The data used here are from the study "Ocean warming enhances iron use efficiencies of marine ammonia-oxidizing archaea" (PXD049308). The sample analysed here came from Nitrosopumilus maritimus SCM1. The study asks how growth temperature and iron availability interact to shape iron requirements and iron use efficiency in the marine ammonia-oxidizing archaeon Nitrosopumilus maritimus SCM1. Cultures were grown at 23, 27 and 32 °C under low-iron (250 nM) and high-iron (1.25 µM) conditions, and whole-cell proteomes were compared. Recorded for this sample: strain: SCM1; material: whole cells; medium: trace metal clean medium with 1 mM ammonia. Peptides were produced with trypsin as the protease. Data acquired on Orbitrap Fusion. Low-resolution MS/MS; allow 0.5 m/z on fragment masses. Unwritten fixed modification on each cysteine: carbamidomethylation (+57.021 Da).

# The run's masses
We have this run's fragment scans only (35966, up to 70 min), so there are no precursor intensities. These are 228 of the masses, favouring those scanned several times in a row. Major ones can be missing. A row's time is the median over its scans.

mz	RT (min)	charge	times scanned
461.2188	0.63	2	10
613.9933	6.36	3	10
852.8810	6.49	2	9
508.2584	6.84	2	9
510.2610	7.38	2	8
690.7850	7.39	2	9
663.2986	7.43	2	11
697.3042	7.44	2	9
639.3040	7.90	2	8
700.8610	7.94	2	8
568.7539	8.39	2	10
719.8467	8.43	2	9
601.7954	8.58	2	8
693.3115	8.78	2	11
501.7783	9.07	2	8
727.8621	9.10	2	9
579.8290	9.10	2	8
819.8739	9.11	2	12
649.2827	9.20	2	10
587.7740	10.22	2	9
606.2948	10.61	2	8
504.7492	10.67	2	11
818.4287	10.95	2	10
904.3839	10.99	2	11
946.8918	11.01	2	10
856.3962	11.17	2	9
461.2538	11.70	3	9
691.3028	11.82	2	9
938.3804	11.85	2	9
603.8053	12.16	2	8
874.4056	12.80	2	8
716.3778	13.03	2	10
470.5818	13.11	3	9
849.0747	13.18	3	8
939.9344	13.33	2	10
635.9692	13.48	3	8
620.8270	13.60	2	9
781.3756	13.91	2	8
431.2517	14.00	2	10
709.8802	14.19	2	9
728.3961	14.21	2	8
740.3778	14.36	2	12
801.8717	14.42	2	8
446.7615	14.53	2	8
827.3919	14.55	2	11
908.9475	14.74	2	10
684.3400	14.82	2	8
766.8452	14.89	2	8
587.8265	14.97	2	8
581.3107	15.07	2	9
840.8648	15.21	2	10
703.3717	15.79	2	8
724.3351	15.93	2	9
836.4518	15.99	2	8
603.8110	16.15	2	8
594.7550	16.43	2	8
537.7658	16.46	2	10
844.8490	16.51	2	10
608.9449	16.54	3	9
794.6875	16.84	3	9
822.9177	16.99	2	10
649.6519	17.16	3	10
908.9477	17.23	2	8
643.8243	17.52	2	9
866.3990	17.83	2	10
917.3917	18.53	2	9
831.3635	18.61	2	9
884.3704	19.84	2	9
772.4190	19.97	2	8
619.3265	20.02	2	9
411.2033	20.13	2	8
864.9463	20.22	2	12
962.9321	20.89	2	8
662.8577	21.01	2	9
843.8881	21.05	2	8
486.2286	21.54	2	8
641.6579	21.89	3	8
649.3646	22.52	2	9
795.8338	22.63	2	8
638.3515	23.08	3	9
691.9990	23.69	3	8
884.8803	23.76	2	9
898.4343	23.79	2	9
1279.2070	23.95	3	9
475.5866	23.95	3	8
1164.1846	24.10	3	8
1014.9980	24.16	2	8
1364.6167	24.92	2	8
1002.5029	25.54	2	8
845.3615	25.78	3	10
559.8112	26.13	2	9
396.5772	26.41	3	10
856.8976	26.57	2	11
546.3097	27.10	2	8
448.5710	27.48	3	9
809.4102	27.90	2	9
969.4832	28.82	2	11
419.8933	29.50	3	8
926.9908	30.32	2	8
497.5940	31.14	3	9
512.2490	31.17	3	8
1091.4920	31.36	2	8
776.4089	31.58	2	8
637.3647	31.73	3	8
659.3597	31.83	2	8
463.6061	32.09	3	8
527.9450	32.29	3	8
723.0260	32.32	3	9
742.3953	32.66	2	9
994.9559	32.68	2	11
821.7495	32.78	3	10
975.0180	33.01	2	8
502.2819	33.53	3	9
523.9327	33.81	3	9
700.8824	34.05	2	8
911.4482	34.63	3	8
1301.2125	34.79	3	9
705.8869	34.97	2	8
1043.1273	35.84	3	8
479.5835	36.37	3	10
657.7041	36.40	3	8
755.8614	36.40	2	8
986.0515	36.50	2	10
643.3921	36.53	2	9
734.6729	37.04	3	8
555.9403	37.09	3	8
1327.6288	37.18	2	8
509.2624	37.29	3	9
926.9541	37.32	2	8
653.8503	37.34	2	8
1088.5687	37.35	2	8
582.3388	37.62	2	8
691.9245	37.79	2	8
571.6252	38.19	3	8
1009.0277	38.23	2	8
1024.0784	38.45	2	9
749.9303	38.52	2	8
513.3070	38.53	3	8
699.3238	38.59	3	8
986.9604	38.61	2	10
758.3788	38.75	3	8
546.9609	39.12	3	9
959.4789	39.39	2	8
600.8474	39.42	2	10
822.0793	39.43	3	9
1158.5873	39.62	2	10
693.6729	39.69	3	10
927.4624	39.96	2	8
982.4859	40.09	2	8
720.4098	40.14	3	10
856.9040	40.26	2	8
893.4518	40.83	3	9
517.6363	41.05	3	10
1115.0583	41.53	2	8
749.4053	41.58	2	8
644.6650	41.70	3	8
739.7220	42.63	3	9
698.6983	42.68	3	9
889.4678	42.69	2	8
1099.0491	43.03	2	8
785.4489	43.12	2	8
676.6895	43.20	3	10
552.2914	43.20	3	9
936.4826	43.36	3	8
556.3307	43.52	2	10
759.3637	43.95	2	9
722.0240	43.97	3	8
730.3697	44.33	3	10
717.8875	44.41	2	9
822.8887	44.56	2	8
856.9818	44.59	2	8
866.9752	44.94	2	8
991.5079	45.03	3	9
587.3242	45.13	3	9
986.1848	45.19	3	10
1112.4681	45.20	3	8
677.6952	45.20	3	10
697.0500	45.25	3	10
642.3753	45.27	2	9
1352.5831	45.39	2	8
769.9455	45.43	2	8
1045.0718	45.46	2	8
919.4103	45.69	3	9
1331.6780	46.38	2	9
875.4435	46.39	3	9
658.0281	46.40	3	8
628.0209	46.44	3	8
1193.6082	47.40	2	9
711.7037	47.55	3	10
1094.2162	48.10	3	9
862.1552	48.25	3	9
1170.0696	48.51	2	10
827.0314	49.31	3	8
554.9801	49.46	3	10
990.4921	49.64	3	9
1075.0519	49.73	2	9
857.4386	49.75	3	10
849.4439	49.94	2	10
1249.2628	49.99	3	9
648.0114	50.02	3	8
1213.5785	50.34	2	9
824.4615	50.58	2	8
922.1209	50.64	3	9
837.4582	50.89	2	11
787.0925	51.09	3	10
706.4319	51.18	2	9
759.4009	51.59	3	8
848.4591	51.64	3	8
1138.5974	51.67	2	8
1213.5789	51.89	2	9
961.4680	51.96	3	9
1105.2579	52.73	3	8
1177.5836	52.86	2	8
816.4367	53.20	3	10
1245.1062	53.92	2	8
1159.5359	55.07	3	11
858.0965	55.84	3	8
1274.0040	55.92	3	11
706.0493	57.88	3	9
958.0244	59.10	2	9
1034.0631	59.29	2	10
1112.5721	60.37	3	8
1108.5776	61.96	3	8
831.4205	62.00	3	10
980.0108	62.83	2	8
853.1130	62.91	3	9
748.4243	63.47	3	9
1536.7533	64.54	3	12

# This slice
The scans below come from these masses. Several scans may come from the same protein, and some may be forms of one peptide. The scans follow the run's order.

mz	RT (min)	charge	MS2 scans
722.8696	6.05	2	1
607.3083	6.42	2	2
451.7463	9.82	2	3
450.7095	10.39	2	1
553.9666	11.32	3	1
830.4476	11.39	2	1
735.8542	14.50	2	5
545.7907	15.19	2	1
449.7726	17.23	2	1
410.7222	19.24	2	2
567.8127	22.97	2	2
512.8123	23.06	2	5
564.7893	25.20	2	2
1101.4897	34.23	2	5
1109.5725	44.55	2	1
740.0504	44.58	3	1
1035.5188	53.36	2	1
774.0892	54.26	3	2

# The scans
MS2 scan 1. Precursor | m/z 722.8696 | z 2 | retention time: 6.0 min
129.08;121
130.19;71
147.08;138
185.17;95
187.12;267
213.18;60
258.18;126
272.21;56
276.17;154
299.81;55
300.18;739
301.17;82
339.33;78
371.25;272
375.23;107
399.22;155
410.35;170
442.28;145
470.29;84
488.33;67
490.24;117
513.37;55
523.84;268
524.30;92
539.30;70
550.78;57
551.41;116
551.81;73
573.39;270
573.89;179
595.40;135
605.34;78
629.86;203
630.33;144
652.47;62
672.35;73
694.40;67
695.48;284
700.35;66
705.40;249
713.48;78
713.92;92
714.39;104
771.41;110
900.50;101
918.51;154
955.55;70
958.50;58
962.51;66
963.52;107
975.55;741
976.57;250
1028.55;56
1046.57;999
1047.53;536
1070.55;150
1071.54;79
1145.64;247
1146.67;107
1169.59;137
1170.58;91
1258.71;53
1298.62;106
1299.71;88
Annotation:
147.08 → y1 +K
276.17 → y2 +E
375.23 → y3 +V
490.24 → y4 +D
605.34 → y5 +D
918.51 → y8 +GQK
975.55 → y9 +G
488.33 → y9++
1046.57 → y10 +A
523.84 → y10++
1145.64 → y11 +V
573.39 → y11++
1258.71 → y12 +L
629.86 → y12++
187.12 → b2 +GE
300.18 → b3 +L
399.22 → b4 +V
470.29 → b5 +A
955.55 → b10
1070.55 → b11 +D
1169.59 → b12 +V
1298.62 → b13 +E
129.08 → y1-H2O
258.18 → y2-H2O
900.50 → y8-H2O
958.50 → y9-NH3
1028.55 → y10-H2O
272.21 → a3
371.25 → a4
442.28 → a5
713.92 → precursor-H2O++
976.57 → y9 13C
1047.53 → y10 13C
1071.54 → b11 13C
1146.67 → y11 13C
1170.58 → b12 13C
1299.71 → b13 13C
Likeliest peptide: GELVAGGQKDDVEK
Conf.: 99%
Source protein: Roadblock/LAMTOR2 domain-containing protein (Nmar_0589, A9A356)

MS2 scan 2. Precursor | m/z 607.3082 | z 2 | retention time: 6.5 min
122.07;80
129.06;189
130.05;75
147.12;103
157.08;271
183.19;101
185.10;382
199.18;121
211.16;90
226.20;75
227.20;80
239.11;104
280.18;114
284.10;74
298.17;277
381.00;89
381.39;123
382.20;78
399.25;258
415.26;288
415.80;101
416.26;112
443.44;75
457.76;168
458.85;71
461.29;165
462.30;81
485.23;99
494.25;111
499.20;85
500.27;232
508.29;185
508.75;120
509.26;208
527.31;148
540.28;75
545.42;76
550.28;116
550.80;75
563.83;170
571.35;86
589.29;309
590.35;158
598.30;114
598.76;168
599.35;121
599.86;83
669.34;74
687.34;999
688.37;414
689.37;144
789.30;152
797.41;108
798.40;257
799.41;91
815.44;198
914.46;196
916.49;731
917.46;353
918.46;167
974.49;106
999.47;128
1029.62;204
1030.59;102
Annotation:
147.12 → y1 +K
461.29 → y4 +ENA
590.35 → y5 +E
687.34 → y6 +P
815.44 → y7 +Q
916.49 → y8 +T
1029.62 → y9 +I
563.83 → y10++ +P
185.10 → b2 +SP
298.17 → b3 +I
399.25 → b4 +T
527.31 → b5 +Q
129.06 → y1-H2O
669.34 → y6-H2O
797.41 → y7-H2O
798.40 → y7-NH3
280.18 → b3-H2O
509.26 → b5-H2O
157.08 → a2
598.30 → precursor-H2O++
688.37 → y6 13C
799.41 → y7-NH3 13C
917.46 → y8 13C
1030.59 → y9 13C
Likeliest peptide: SPITQPEENAK
Conf.: 99%
Source protein: Cyclophilin TM1367-like domain-containing protein (Nmar_1228, A9A1E5)

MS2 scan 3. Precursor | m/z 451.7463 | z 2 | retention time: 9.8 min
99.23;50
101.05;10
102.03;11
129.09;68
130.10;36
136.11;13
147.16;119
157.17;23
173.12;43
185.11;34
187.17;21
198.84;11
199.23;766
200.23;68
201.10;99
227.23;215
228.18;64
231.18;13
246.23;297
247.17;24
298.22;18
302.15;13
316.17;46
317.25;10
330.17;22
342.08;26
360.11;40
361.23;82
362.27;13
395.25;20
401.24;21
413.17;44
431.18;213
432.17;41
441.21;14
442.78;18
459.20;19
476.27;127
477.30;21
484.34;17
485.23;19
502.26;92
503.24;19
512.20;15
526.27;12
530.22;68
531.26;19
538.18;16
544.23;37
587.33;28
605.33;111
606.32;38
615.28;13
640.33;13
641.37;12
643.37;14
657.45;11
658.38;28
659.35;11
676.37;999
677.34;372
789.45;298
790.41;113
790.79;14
Annotation:
147.16 → y1 +K
246.23 → y2 +V
361.23 → y3 +D
476.27 → y4 +D
605.33 → y5 +E
676.37 → y6 +A
789.45 → y7 +L
395.25 → y7++
227.23 → b2 +LL
129.09 → y1-H2O
587.33 → y5-H2O
658.38 → y6-H2O
199.23 → a2
362.27 → y3 13C
477.30 → y4 13C
606.32 → y5 13C
677.34 → y6 13C
790.41 → y7 13C
Likeliest peptide: LLAEDDVK
Conf.: 99%
Source protein: Roadblock/LAMTOR2 domain-containing protein (Nmar_0589, A9A356)

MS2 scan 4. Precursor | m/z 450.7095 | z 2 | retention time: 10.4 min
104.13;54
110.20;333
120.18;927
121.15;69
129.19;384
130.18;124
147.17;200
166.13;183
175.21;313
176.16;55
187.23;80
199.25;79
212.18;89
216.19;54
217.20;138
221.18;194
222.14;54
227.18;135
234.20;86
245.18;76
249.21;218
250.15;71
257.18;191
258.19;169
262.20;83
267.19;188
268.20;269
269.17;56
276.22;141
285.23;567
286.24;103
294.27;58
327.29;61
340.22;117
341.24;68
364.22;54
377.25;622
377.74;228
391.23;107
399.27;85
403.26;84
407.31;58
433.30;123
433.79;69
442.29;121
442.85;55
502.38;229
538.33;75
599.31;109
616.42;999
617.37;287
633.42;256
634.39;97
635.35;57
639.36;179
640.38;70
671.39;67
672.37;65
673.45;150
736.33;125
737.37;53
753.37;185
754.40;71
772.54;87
Annotation:
147.17 → y1 +K
276.22 → y2 +E
391.23 → y3 +D
538.33 → y4 +F
639.36 → y5 +T
753.37 → y6 +N
377.25 → y6++
262.20 → b2 +FN
129.19 → y1-H2O
245.18 → b2-NH3
234.20 → a2
736.33 → b6-H2O or y6-NH3
640.38 → y5 13C
Likeliest peptide: FNTFDEK
Conf.: 99%
Source protein: Lyase (Nmar_1199, A9A5U0)

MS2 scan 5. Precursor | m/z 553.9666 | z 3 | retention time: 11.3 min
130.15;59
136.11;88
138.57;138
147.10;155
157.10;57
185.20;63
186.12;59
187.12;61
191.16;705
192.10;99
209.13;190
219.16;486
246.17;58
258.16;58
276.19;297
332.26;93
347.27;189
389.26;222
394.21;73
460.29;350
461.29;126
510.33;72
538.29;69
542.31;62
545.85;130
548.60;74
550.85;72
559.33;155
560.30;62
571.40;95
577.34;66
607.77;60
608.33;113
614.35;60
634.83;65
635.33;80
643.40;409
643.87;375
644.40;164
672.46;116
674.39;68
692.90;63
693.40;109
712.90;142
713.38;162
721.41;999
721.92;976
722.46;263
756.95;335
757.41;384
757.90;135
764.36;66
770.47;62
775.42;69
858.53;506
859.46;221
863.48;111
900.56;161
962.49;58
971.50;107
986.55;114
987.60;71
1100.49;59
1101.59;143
Annotation:
147.10 → y1 +K
332.26 → y3 +GQ
389.26 → y4 +G
460.29 → y5 +A
559.33 → y6 +V
672.46 → y7 +L
858.53 → y9 +GE
986.55 → y10 +K
1100.49 → y11 +N
550.85 → y11++
608.33 → y12++ +N
643.40 → y13++ +A
692.90 → y14++ +V
721.41 → y15++ +G
756.95 → y16++ +A
219.16 → b2 +FA
276.19 → b3 +G
674.39 → b7
1101.59 → b11
130.15 → y1-NH3
971.50 → b10-NH3
191.16 → a2
347.27 → a4
138.57 → b3++ or y2++
461.29 → y5 13C
987.60 → y10 13C
Likeliest peptide: FAGVANNKGELVAGGQK
Conf.: 99%
Source protein: Roadblock/LAMTOR2 domain-containing protein (Nmar_0589, A9A356)

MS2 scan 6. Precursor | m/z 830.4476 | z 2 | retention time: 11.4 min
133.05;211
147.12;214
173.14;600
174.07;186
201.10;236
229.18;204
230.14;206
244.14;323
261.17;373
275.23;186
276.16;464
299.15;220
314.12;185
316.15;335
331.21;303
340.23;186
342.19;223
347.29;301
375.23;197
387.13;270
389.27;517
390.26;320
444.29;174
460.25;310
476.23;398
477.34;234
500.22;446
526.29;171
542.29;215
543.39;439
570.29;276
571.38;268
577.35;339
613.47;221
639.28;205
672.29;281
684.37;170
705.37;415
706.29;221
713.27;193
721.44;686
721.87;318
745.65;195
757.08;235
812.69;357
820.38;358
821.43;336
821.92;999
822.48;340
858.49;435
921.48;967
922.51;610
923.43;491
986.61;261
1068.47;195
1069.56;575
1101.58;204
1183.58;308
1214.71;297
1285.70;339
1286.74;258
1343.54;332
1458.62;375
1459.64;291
Same neutral mass as scan 5, in a different charge state and at about the same time. Shared peaks include scan 5's y1, y4, y5, y7, y9, y10, y15++ and y16++.
Annotation:
147.12 → y1 +K
275.23 → y2 +Q
389.27 → y4 +GG
460.25 → y5 +A
672.29 → y7 +LV
858.49 → y9 +GE
986.61 → y10 +K
1214.71 → y12 +NN
1285.70 → y13 +A
721.44 → y15++ +GV
757.08 → y16++ +A
276.16 → b3 +FAG
375.23 → b4 +V
1101.58 → b11
314.12 → y3-H2O
201.10 → b2-H2O
542.29 → b6-H2O or y6-NH3
1286.74 → y13 13C
Likeliest peptide: FAGVANNKGELVAGGQK
Conf.: 99%
Source protein: Roadblock/LAMTOR2 domain-containing protein (Nmar_0589, A9A356)

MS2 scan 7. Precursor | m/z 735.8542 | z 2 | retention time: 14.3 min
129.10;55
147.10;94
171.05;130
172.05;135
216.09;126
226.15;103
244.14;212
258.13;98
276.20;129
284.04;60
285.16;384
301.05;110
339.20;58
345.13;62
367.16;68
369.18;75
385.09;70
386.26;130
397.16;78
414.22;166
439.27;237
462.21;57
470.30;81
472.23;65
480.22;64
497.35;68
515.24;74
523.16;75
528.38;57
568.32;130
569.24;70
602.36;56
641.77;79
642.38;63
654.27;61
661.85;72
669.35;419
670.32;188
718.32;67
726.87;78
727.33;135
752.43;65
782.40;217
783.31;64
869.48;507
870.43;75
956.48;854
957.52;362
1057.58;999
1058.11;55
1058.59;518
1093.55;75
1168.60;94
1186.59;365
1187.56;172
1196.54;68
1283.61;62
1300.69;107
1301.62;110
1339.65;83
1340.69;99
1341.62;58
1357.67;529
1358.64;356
Annotation:
147.10 → y1 +K
276.20 → y2 +E
439.27 → y3 +Y
568.32 → y4 +E
669.35 → y5 +T
782.40 → y6 +I
869.48 → y7 +S
956.48 → y8 +S
1057.58 → y9 +T
1186.59 → y10 +E
1300.69 → y11 +N
1357.67 → y12 +G
171.05 → b2 +IG
285.16 → b3 +N
414.22 → b4 +E
515.24 → b5 +T
602.36 → b6 +S
129.10 → y1-H2O
258.13 → y2-H2O
1168.60 → y10-H2O
1283.61 → y11-NH3
1339.65 → y12-H2O
1340.69 → y12-NH3
397.16 → b4-NH3
497.35 → b5-H2O
386.26 → a4
726.87 → precursor-H2O++
670.32 → y5 13C
783.31 → y6 13C
870.43 → y7 13C
957.52 → y8 13C
1187.56 → y10 13C
1301.62 → y11 13C
1341.62 → y12-NH3 13C
1358.64 → y12 13C
Likeliest peptide: IGNETSSITEYEK
Conf.: 99%
Source protein: Roadblock/LAMTOR2 domain-containing protein (Nmar_0589, A9A356)

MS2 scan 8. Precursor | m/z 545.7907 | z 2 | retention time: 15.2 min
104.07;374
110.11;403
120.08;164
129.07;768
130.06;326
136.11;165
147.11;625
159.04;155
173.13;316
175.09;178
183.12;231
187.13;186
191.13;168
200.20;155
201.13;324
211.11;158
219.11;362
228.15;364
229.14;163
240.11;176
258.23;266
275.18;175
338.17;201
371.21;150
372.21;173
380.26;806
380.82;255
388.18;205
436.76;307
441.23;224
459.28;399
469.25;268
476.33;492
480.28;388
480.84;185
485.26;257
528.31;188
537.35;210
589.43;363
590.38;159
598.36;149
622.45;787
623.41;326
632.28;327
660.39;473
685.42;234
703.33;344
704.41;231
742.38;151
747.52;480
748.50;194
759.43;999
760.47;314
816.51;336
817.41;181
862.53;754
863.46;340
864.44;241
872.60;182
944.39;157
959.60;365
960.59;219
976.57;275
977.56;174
Annotation:
147.11 → y1 +K
275.18 → y2 +Q
388.18 → y3 +L
459.28 → y4 +A
622.45 → y5 +Y
759.43 → y6 +H
380.26 → y6++
872.60 → y7 +I
436.76 → y7++
959.60 → y8 +S
480.28 → y8++
219.11 → b2 +MS
469.25 → b4 +IH
632.28 → b5 +Y
703.33 → b6 +A
816.51 → b7 +L
944.39 → b8 +Q
129.07 → y1-H2O
258.23 → y2-NH3
371.21 → y3-NH3
742.38 → y6-NH3
201.13 → b2-H2O
685.42 → b6-H2O
191.13 → a2
110.11 → imm. H
136.11 → imm. Y
623.41 → y5 13C
760.47 → y6 13C
817.41 → b7 13C
960.59 → y8 13C
Likeliest peptide: MSIHYALQK
Conf.: 99%
Source protein: Roadblock/LAMTOR2 domain-containing protein (Nmar_0589, A9A356)

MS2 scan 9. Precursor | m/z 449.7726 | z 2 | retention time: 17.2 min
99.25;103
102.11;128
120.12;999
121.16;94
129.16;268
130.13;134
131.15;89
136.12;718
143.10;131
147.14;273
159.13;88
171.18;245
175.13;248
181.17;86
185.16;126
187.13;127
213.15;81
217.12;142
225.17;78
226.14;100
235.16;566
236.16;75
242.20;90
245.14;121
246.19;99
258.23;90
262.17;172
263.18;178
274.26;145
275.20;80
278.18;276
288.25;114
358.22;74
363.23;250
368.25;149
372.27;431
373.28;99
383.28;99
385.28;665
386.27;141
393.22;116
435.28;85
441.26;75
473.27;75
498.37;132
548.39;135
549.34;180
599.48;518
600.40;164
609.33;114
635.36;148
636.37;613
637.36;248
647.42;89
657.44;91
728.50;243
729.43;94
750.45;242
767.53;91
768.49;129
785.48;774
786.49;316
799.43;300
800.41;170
Annotation:
175.13 → y1 +R
288.25 → y2 +I
385.28 → y3 +P
498.37 → y4 +I
599.48 → y5 +T
728.50 → y6 +E
785.48 → y7 +G
393.22 → y7++
171.18 → b2 +LG
368.25 → y3-NH3
767.53 → y7-H2O
768.49 → y7-NH3
383.28 → b4-H2O
143.10 → a2
386.27 → y3 13C
600.40 → y5 13C
729.43 → y6 13C
786.49 → y7 13C
Likeliest peptide: LGETIPIR
Conf.: 99%
Source protein: Three-Cys-motif partner protein TcmP (Nmar_1159, A9A5Q0)

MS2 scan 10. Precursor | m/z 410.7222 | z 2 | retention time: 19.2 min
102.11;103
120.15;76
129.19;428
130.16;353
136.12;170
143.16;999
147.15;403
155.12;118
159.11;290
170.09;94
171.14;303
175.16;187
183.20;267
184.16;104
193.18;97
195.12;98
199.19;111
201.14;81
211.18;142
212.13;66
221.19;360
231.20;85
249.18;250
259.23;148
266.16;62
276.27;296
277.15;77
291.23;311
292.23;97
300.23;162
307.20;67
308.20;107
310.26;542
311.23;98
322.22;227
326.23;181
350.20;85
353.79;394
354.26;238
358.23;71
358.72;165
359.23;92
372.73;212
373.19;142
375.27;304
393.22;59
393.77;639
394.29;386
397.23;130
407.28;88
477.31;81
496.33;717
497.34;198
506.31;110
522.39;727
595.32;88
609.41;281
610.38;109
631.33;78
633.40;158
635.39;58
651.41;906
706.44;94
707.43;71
Annotation: none made
Likeliest peptide: none found

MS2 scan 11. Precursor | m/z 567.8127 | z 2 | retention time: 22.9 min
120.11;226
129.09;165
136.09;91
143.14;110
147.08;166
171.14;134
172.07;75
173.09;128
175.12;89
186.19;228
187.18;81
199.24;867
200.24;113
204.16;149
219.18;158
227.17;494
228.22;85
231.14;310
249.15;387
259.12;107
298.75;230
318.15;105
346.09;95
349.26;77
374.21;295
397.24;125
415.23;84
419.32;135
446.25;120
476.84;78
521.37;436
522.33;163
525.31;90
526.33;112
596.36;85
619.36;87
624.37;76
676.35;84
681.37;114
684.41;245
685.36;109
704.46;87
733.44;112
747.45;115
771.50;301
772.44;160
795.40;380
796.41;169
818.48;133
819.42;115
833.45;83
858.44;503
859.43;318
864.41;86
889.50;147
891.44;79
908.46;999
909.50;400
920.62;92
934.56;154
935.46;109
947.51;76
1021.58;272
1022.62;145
Annotation:
147.08 → y1 +K
318.15 → y3 +GN
419.32 → y4 +T
681.37 → y6 +DF
795.40 → y7 +N
908.46 → y8 +I
1021.58 → y9 +I
227.17 → b2 +II
129.09 → y1-H2O
891.44 → y8-NH3
199.24 → a2
120.11 → imm. F
796.41 → y7 13C
909.50 → y8 13C
1022.62 → y9 13C
Likeliest peptide: IIINDFTGNK
Conf.: 95%
Source protein: Lyase (Nmar_1199, A9A5U0)

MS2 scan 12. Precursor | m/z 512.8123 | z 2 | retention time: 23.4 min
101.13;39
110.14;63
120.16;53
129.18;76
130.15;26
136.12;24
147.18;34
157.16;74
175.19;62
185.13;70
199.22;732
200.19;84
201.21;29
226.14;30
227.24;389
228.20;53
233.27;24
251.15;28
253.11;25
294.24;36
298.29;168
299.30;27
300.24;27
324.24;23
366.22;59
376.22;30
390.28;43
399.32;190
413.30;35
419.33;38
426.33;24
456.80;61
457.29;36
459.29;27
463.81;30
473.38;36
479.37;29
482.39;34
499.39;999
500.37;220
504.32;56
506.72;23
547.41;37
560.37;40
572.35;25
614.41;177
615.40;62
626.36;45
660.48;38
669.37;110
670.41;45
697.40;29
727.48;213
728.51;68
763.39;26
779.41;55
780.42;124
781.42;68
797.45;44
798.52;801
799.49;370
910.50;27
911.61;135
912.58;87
Annotation:
175.19 → y1 +R
499.39 → y4 +PQV
614.41 → y5 +D
727.48 → y6 +L
798.52 → y7 +A
911.61 → y8 +L
227.24 → b2 +IL
298.29 → b3 +A
157.16 → y1-H2O
482.39 → y4-NH3
780.42 → y7-H2O
199.22 → a2
500.37 → y4 13C
615.40 → y5 13C
728.51 → y6 13C
799.49 → y7 13C
912.58 → y8 13C
Likeliest peptide: ILALDPQVR
Conf.: 99%
Source protein: Roadblock/LAMTOR2 domain-containing protein (Nmar_0589, A9A356)

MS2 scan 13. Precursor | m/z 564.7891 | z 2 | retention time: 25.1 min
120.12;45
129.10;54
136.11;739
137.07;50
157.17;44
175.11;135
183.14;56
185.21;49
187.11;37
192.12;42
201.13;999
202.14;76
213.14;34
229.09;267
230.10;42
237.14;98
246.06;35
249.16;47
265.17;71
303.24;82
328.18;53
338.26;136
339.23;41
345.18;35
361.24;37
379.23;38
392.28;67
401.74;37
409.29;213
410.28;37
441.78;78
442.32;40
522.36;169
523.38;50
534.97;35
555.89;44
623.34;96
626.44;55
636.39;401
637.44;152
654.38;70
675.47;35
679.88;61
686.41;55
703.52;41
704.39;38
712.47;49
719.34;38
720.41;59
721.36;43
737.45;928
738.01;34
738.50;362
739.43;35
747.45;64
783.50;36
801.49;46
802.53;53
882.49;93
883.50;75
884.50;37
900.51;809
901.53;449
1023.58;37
Annotation:
175.11 → y1 +R
338.26 → y2 +Y
409.29 → y3 +A
522.36 → y4 +L
636.39 → y5 +N
737.45 → y6 +T
900.51 → y7 +Y
229.09 → b2 +DL
157.17 → y1-H2O
719.34 → y6-H2O
882.49 → y7-H2O
201.13 → a2
555.89 → precursor-H2O++
136.11 → imm. Y
410.28 → y3 13C
523.38 → y4 13C
637.44 → y5 13C
901.53 → y7 13C
Likeliest peptide: DLYTNLAYR
Conf.: 99%
Source protein: Roadblock/LAMTOR2 domain-containing protein (Nmar_0589, A9A356)

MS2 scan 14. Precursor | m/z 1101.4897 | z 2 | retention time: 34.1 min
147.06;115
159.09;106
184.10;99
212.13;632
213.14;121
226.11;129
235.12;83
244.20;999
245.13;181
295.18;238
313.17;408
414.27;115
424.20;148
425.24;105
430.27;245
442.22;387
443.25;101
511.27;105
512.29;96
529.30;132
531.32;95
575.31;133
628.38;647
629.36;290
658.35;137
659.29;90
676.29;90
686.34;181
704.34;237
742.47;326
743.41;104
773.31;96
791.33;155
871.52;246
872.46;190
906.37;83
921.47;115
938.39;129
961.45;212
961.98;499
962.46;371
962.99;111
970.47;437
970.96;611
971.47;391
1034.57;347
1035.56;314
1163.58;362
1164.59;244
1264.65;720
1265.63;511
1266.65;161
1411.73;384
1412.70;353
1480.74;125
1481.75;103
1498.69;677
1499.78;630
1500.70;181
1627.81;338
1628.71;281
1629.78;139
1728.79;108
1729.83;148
Annotation:
147.06 → y1 +K
244.20 → y2 +P
430.27 → y3 +W
531.32 → y4 +T
628.38 → y5 +P
742.47 → y6 +N
871.52 → y7 +E
1034.57 → y8 +Y
1163.58 → y9 +E
1264.65 → y10 +T
1411.73 → y11 +F
1498.69 → y12 +S
1627.81 → y13 +E
1728.79 → y14 +T
970.47 → y16++ +PN
575.31 → b5
704.34 → b6 +E
791.33 → b7 +S
938.39 → b8 +F
1480.74 → y12-H2O
961.45 → y16-H2O++
686.34 → b6-H2O
773.31 → b7-H2O
921.47 → b8-NH3
235.12 → a2
676.29 → a6
159.09 → imm. W
629.36 → y5 13C
743.41 → y6 13C
1164.59 → y9 13C
1265.63 → y10 13C
1412.70 → y11 13C
1499.78 → y12 13C
1628.71 → y13 13C
Likeliest peptide: FDPNTESFTEYENPTWPK
Conf.: 99%
Source protein: Lyase (Nmar_1199, A9A5U0)

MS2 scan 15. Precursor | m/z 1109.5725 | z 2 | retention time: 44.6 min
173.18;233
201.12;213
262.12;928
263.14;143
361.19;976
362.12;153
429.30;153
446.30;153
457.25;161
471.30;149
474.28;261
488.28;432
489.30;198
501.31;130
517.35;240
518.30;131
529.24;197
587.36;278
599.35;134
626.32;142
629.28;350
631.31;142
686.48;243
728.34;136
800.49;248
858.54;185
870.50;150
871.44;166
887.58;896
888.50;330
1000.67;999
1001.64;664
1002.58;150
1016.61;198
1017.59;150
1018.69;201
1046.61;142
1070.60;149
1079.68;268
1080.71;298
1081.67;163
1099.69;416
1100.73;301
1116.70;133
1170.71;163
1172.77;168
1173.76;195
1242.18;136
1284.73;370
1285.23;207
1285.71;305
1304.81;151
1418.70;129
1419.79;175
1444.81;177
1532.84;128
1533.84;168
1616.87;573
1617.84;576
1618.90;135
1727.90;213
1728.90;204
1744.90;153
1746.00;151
Annotation:
488.28 → y4
587.36 → y5 +V
686.48 → y6 +V
800.49 → y7 +N
887.58 → y8 +S
1000.67 → y9 +I
1099.69 → y10 +V
1170.71 → y11 +A
1284.73 → y12 +N
1444.81 → y13 +C
1616.87 → y15 +GD
1744.90 → y16 +Q
262.12 → b2 +FN
361.19 → b3 +V
474.28 → b4 +I
1418.70 → b13
1532.84 → b14 +N
471.30 → y4-NH3
870.50 → y8-NH3
1727.90 → y16-NH3
457.25 → b4-NH3
446.30 → a4
631.31 → a6
362.12 → b3 13C
888.50 → y8 13C
1001.64 → y9 13C
1617.84 → y15 13C
1728.90 → y16-NH3 13C
1746.00 → y16 13C
Likeliest peptide: FNVIQGDCNAVISNVVNNIK
Conf.: 99%
Source protein: Three-Cys-motif partner protein TcmP (Nmar_1159, A9A5Q0)

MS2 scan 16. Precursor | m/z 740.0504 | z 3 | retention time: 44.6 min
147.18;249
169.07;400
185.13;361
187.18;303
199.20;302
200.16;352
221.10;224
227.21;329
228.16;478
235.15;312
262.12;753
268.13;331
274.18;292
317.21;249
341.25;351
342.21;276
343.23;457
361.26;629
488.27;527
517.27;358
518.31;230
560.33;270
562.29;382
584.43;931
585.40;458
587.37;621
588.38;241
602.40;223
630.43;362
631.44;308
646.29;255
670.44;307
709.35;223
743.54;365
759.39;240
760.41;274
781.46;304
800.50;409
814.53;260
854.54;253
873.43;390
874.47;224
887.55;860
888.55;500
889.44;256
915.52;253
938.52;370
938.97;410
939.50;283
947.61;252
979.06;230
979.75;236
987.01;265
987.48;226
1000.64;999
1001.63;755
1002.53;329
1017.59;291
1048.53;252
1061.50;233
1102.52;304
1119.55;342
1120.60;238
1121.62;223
The same neutral mass as scan 15, in a different charge state and at about the same time. Recurring here: that scan's b2, b3, y4, y5, y7, y8 and y9.
Annotation:
147.18 → y1 +K
488.27 → y4 +NNI
587.37 → y5 +V
800.50 → y7 +NV
887.55 → y8 +S
1000.64 → y9 +I
873.43 → y16++
979.06 → y18++ +VI
262.12 → b2 +FN
361.26 → b3 +V
602.40 → b5 +IQ
1048.53 → b9
1119.55 → b10 +A
560.33 → b10++
343.23 → b3-H2O
588.38 → y5 13C
888.55 → y8 13C
1001.63 → y9 13C
1120.60 → b10 13C
Likeliest peptide: FNVIQGDCNAVISNVVNNIK
Conf.: 99%
Source protein: Three-Cys-motif partner protein TcmP (Nmar_1159, A9A5Q0)

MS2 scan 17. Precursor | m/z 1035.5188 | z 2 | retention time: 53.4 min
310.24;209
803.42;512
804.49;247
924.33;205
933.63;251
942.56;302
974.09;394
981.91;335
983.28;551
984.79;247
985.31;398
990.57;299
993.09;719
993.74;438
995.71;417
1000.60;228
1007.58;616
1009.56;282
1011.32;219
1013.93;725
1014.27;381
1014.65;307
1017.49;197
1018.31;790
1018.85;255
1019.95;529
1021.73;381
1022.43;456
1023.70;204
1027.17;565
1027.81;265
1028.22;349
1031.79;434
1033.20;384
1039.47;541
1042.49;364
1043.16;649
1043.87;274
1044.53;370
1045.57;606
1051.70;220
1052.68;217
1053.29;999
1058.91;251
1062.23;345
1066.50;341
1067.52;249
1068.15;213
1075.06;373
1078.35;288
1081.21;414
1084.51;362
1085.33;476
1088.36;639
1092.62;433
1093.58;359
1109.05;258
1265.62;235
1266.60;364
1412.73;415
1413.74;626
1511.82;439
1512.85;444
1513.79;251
Annotation:
803.42 → y7
1017.49 → y9 +VD
1265.62 → y11 +TF
1412.73 → y12 +F
1511.82 → y13 +V
1000.60 → y9-NH3
804.49 → y7 13C
1512.85 → y13 13C
Likeliest peptide: FSNPIVFTFVDPEGMEIK
Conf.: 90%
Source protein: Three-Cys-motif partner protein TcmP (Nmar_1159, A9A5Q0)

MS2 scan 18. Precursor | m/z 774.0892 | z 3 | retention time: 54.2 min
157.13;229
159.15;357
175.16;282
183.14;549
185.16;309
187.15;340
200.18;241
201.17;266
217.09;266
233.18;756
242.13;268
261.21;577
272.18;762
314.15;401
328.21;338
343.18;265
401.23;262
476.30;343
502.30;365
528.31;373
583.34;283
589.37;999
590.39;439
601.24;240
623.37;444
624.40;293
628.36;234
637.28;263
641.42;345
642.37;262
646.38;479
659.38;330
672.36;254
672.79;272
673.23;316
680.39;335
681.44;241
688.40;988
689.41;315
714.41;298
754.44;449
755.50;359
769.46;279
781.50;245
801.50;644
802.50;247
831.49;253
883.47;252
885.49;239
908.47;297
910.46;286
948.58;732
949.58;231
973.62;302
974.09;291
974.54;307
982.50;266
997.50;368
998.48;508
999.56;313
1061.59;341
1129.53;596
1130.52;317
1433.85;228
Annotation:
175.16 → y1 +R
272.18 → y2 +P
401.23 → y3 +E
502.30 → y4 +T
589.37 → y5 +S
688.40 → y6 +V
801.50 → y7 +L
948.58 → y8 +F
1061.59 → y9 +L
831.49 → y15++
201.17 → b2 +VT
659.38 → b6
910.46 → b17++
157.13 → y1-H2O
183.14 → b2-H2O
314.15 → b3-H2O
528.31 → b5-H2O
641.42 → b6-H2O
590.39 → y5 13C
689.41 → y6 13C
802.50 → y7 13C
949.58 → y8 13C
Likeliest peptide: VTMITIPISSSELFLVSTEPR
Conf.: 99%
Source protein: Roadblock/LAMTOR2 domain-containing protein (Nmar_0589, A9A356)

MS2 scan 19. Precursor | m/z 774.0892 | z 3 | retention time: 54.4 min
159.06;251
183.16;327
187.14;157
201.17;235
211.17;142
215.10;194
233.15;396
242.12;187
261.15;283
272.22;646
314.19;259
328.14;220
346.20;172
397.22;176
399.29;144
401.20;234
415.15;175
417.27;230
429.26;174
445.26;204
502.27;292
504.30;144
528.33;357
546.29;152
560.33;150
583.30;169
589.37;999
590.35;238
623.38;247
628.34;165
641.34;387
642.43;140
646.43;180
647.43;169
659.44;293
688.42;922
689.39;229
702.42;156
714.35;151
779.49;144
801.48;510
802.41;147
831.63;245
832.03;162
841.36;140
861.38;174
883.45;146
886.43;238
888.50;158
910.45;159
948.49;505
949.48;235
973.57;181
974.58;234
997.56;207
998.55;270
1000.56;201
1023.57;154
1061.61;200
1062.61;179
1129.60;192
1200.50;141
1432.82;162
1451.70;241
The same precursor as scan 18 and at about the same time. Recurring here: that scan's y3, y4, y5, y6, y7, y8, y9 and y15++.
Annotation:
272.22 → y2 +PR
401.20 → y3 +E
502.27 → y4 +T
589.37 → y5 +S
688.42 → y6 +V
801.48 → y7 +L
948.49 → y8 +F
1061.61 → y9 +L
1451.70 → y13
831.63 → y15++ +PI
201.17 → b2 +VT
445.26 → b4 +MI
546.29 → b5 +T
659.44 → b6 +I
183.16 → b2-H2O
314.19 → b3-H2O
528.33 → b5-H2O
641.34 → b6-H2O
417.27 → a4
590.35 → y5 13C
642.43 → b6-H2O 13C
689.39 → y6 13C
802.41 → y7 13C
949.48 → y8 13C
Likeliest peptide: VTMITIPISSSELFLVSTEPR
Conf.: 99%
Source protein: Roadblock/LAMTOR2 domain-containing protein (Nmar_0589, A9A356)

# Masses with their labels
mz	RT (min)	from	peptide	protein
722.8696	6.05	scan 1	GELVAGGQKDDVEK	Roadblock/LAMTOR2 domain-containing protein (A9A356)
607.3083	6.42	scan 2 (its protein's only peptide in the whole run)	SPITQPEENAK	Cyclophilin TM1367-like domain-containing protein (A9A1E5) (rests on one peptide)
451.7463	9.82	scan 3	LLAEDDVK	Roadblock/LAMTOR2 domain-containing protein (A9A356)
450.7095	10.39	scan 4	FNTFDEK	Lyase (A9A5U0)
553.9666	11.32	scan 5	FAGVANNKGELVAGGQK	Roadblock/LAMTOR2 domain-containing protein (A9A356)
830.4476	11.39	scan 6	FAGVANNKGELVAGGQK	Roadblock/LAMTOR2 domain-containing protein (A9A356)
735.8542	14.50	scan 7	IGNETSSITEYEK	Roadblock/LAMTOR2 domain-containing protein (A9A356)
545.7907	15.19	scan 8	MSIHYALQK	Roadblock/LAMTOR2 domain-containing protein (A9A356)
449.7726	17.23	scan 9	LGETIPIR	Three-Cys-motif partner protein TcmP (A9A5Q0)
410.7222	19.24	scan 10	unassigned	-
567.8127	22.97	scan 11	IIINDFTGNK	Lyase (A9A5U0)
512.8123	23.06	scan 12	ILALDPQVR	Roadblock/LAMTOR2 domain-containing protein (A9A356)
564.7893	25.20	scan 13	DLYTNLAYR	Roadblock/LAMTOR2 domain-containing protein (A9A356)
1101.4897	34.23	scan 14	FDPNTESFTEYENPTWPK	Lyase (A9A5U0)
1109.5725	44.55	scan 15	FNVIQGDCNAVISNVVNNIK	Three-Cys-motif partner protein TcmP (A9A5Q0)
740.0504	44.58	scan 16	FNVIQGDCNAVISNVVNNIK	Three-Cys-motif partner protein TcmP (A9A5Q0)
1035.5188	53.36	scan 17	FSNPIVFTFVDPEGMEIK	Three-Cys-motif partner protein TcmP (A9A5Q0)
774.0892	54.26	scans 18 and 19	VTMITIPISSSELFLVSTEPR	Roadblock/LAMTOR2 domain-containing protein (A9A356)

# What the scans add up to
- Scans 1, 3, 5, 6, 7, 8, 12, 13, 18 and 19: 8 peptides of Roadblock/LAMTOR2 domain-containing protein (Nmar_0589, A9A356). These scans cover residues 12-59 and 61-103 of its 122 residues.
- Scans 4, 11 and 14: 3 peptides of Lyase (Nmar_1199, A9A5U0). These scans cover residues 105-122, 152-158 and 182-191 of its 533 residues.
- Scans 9, 15, 16 and 17: 3 peptides of Three-Cys-motif partner protein TcmP (Nmar_1159, A9A5Q0). These scans cover residues 130-149, 152-169 and 250-257 of its 314 residues.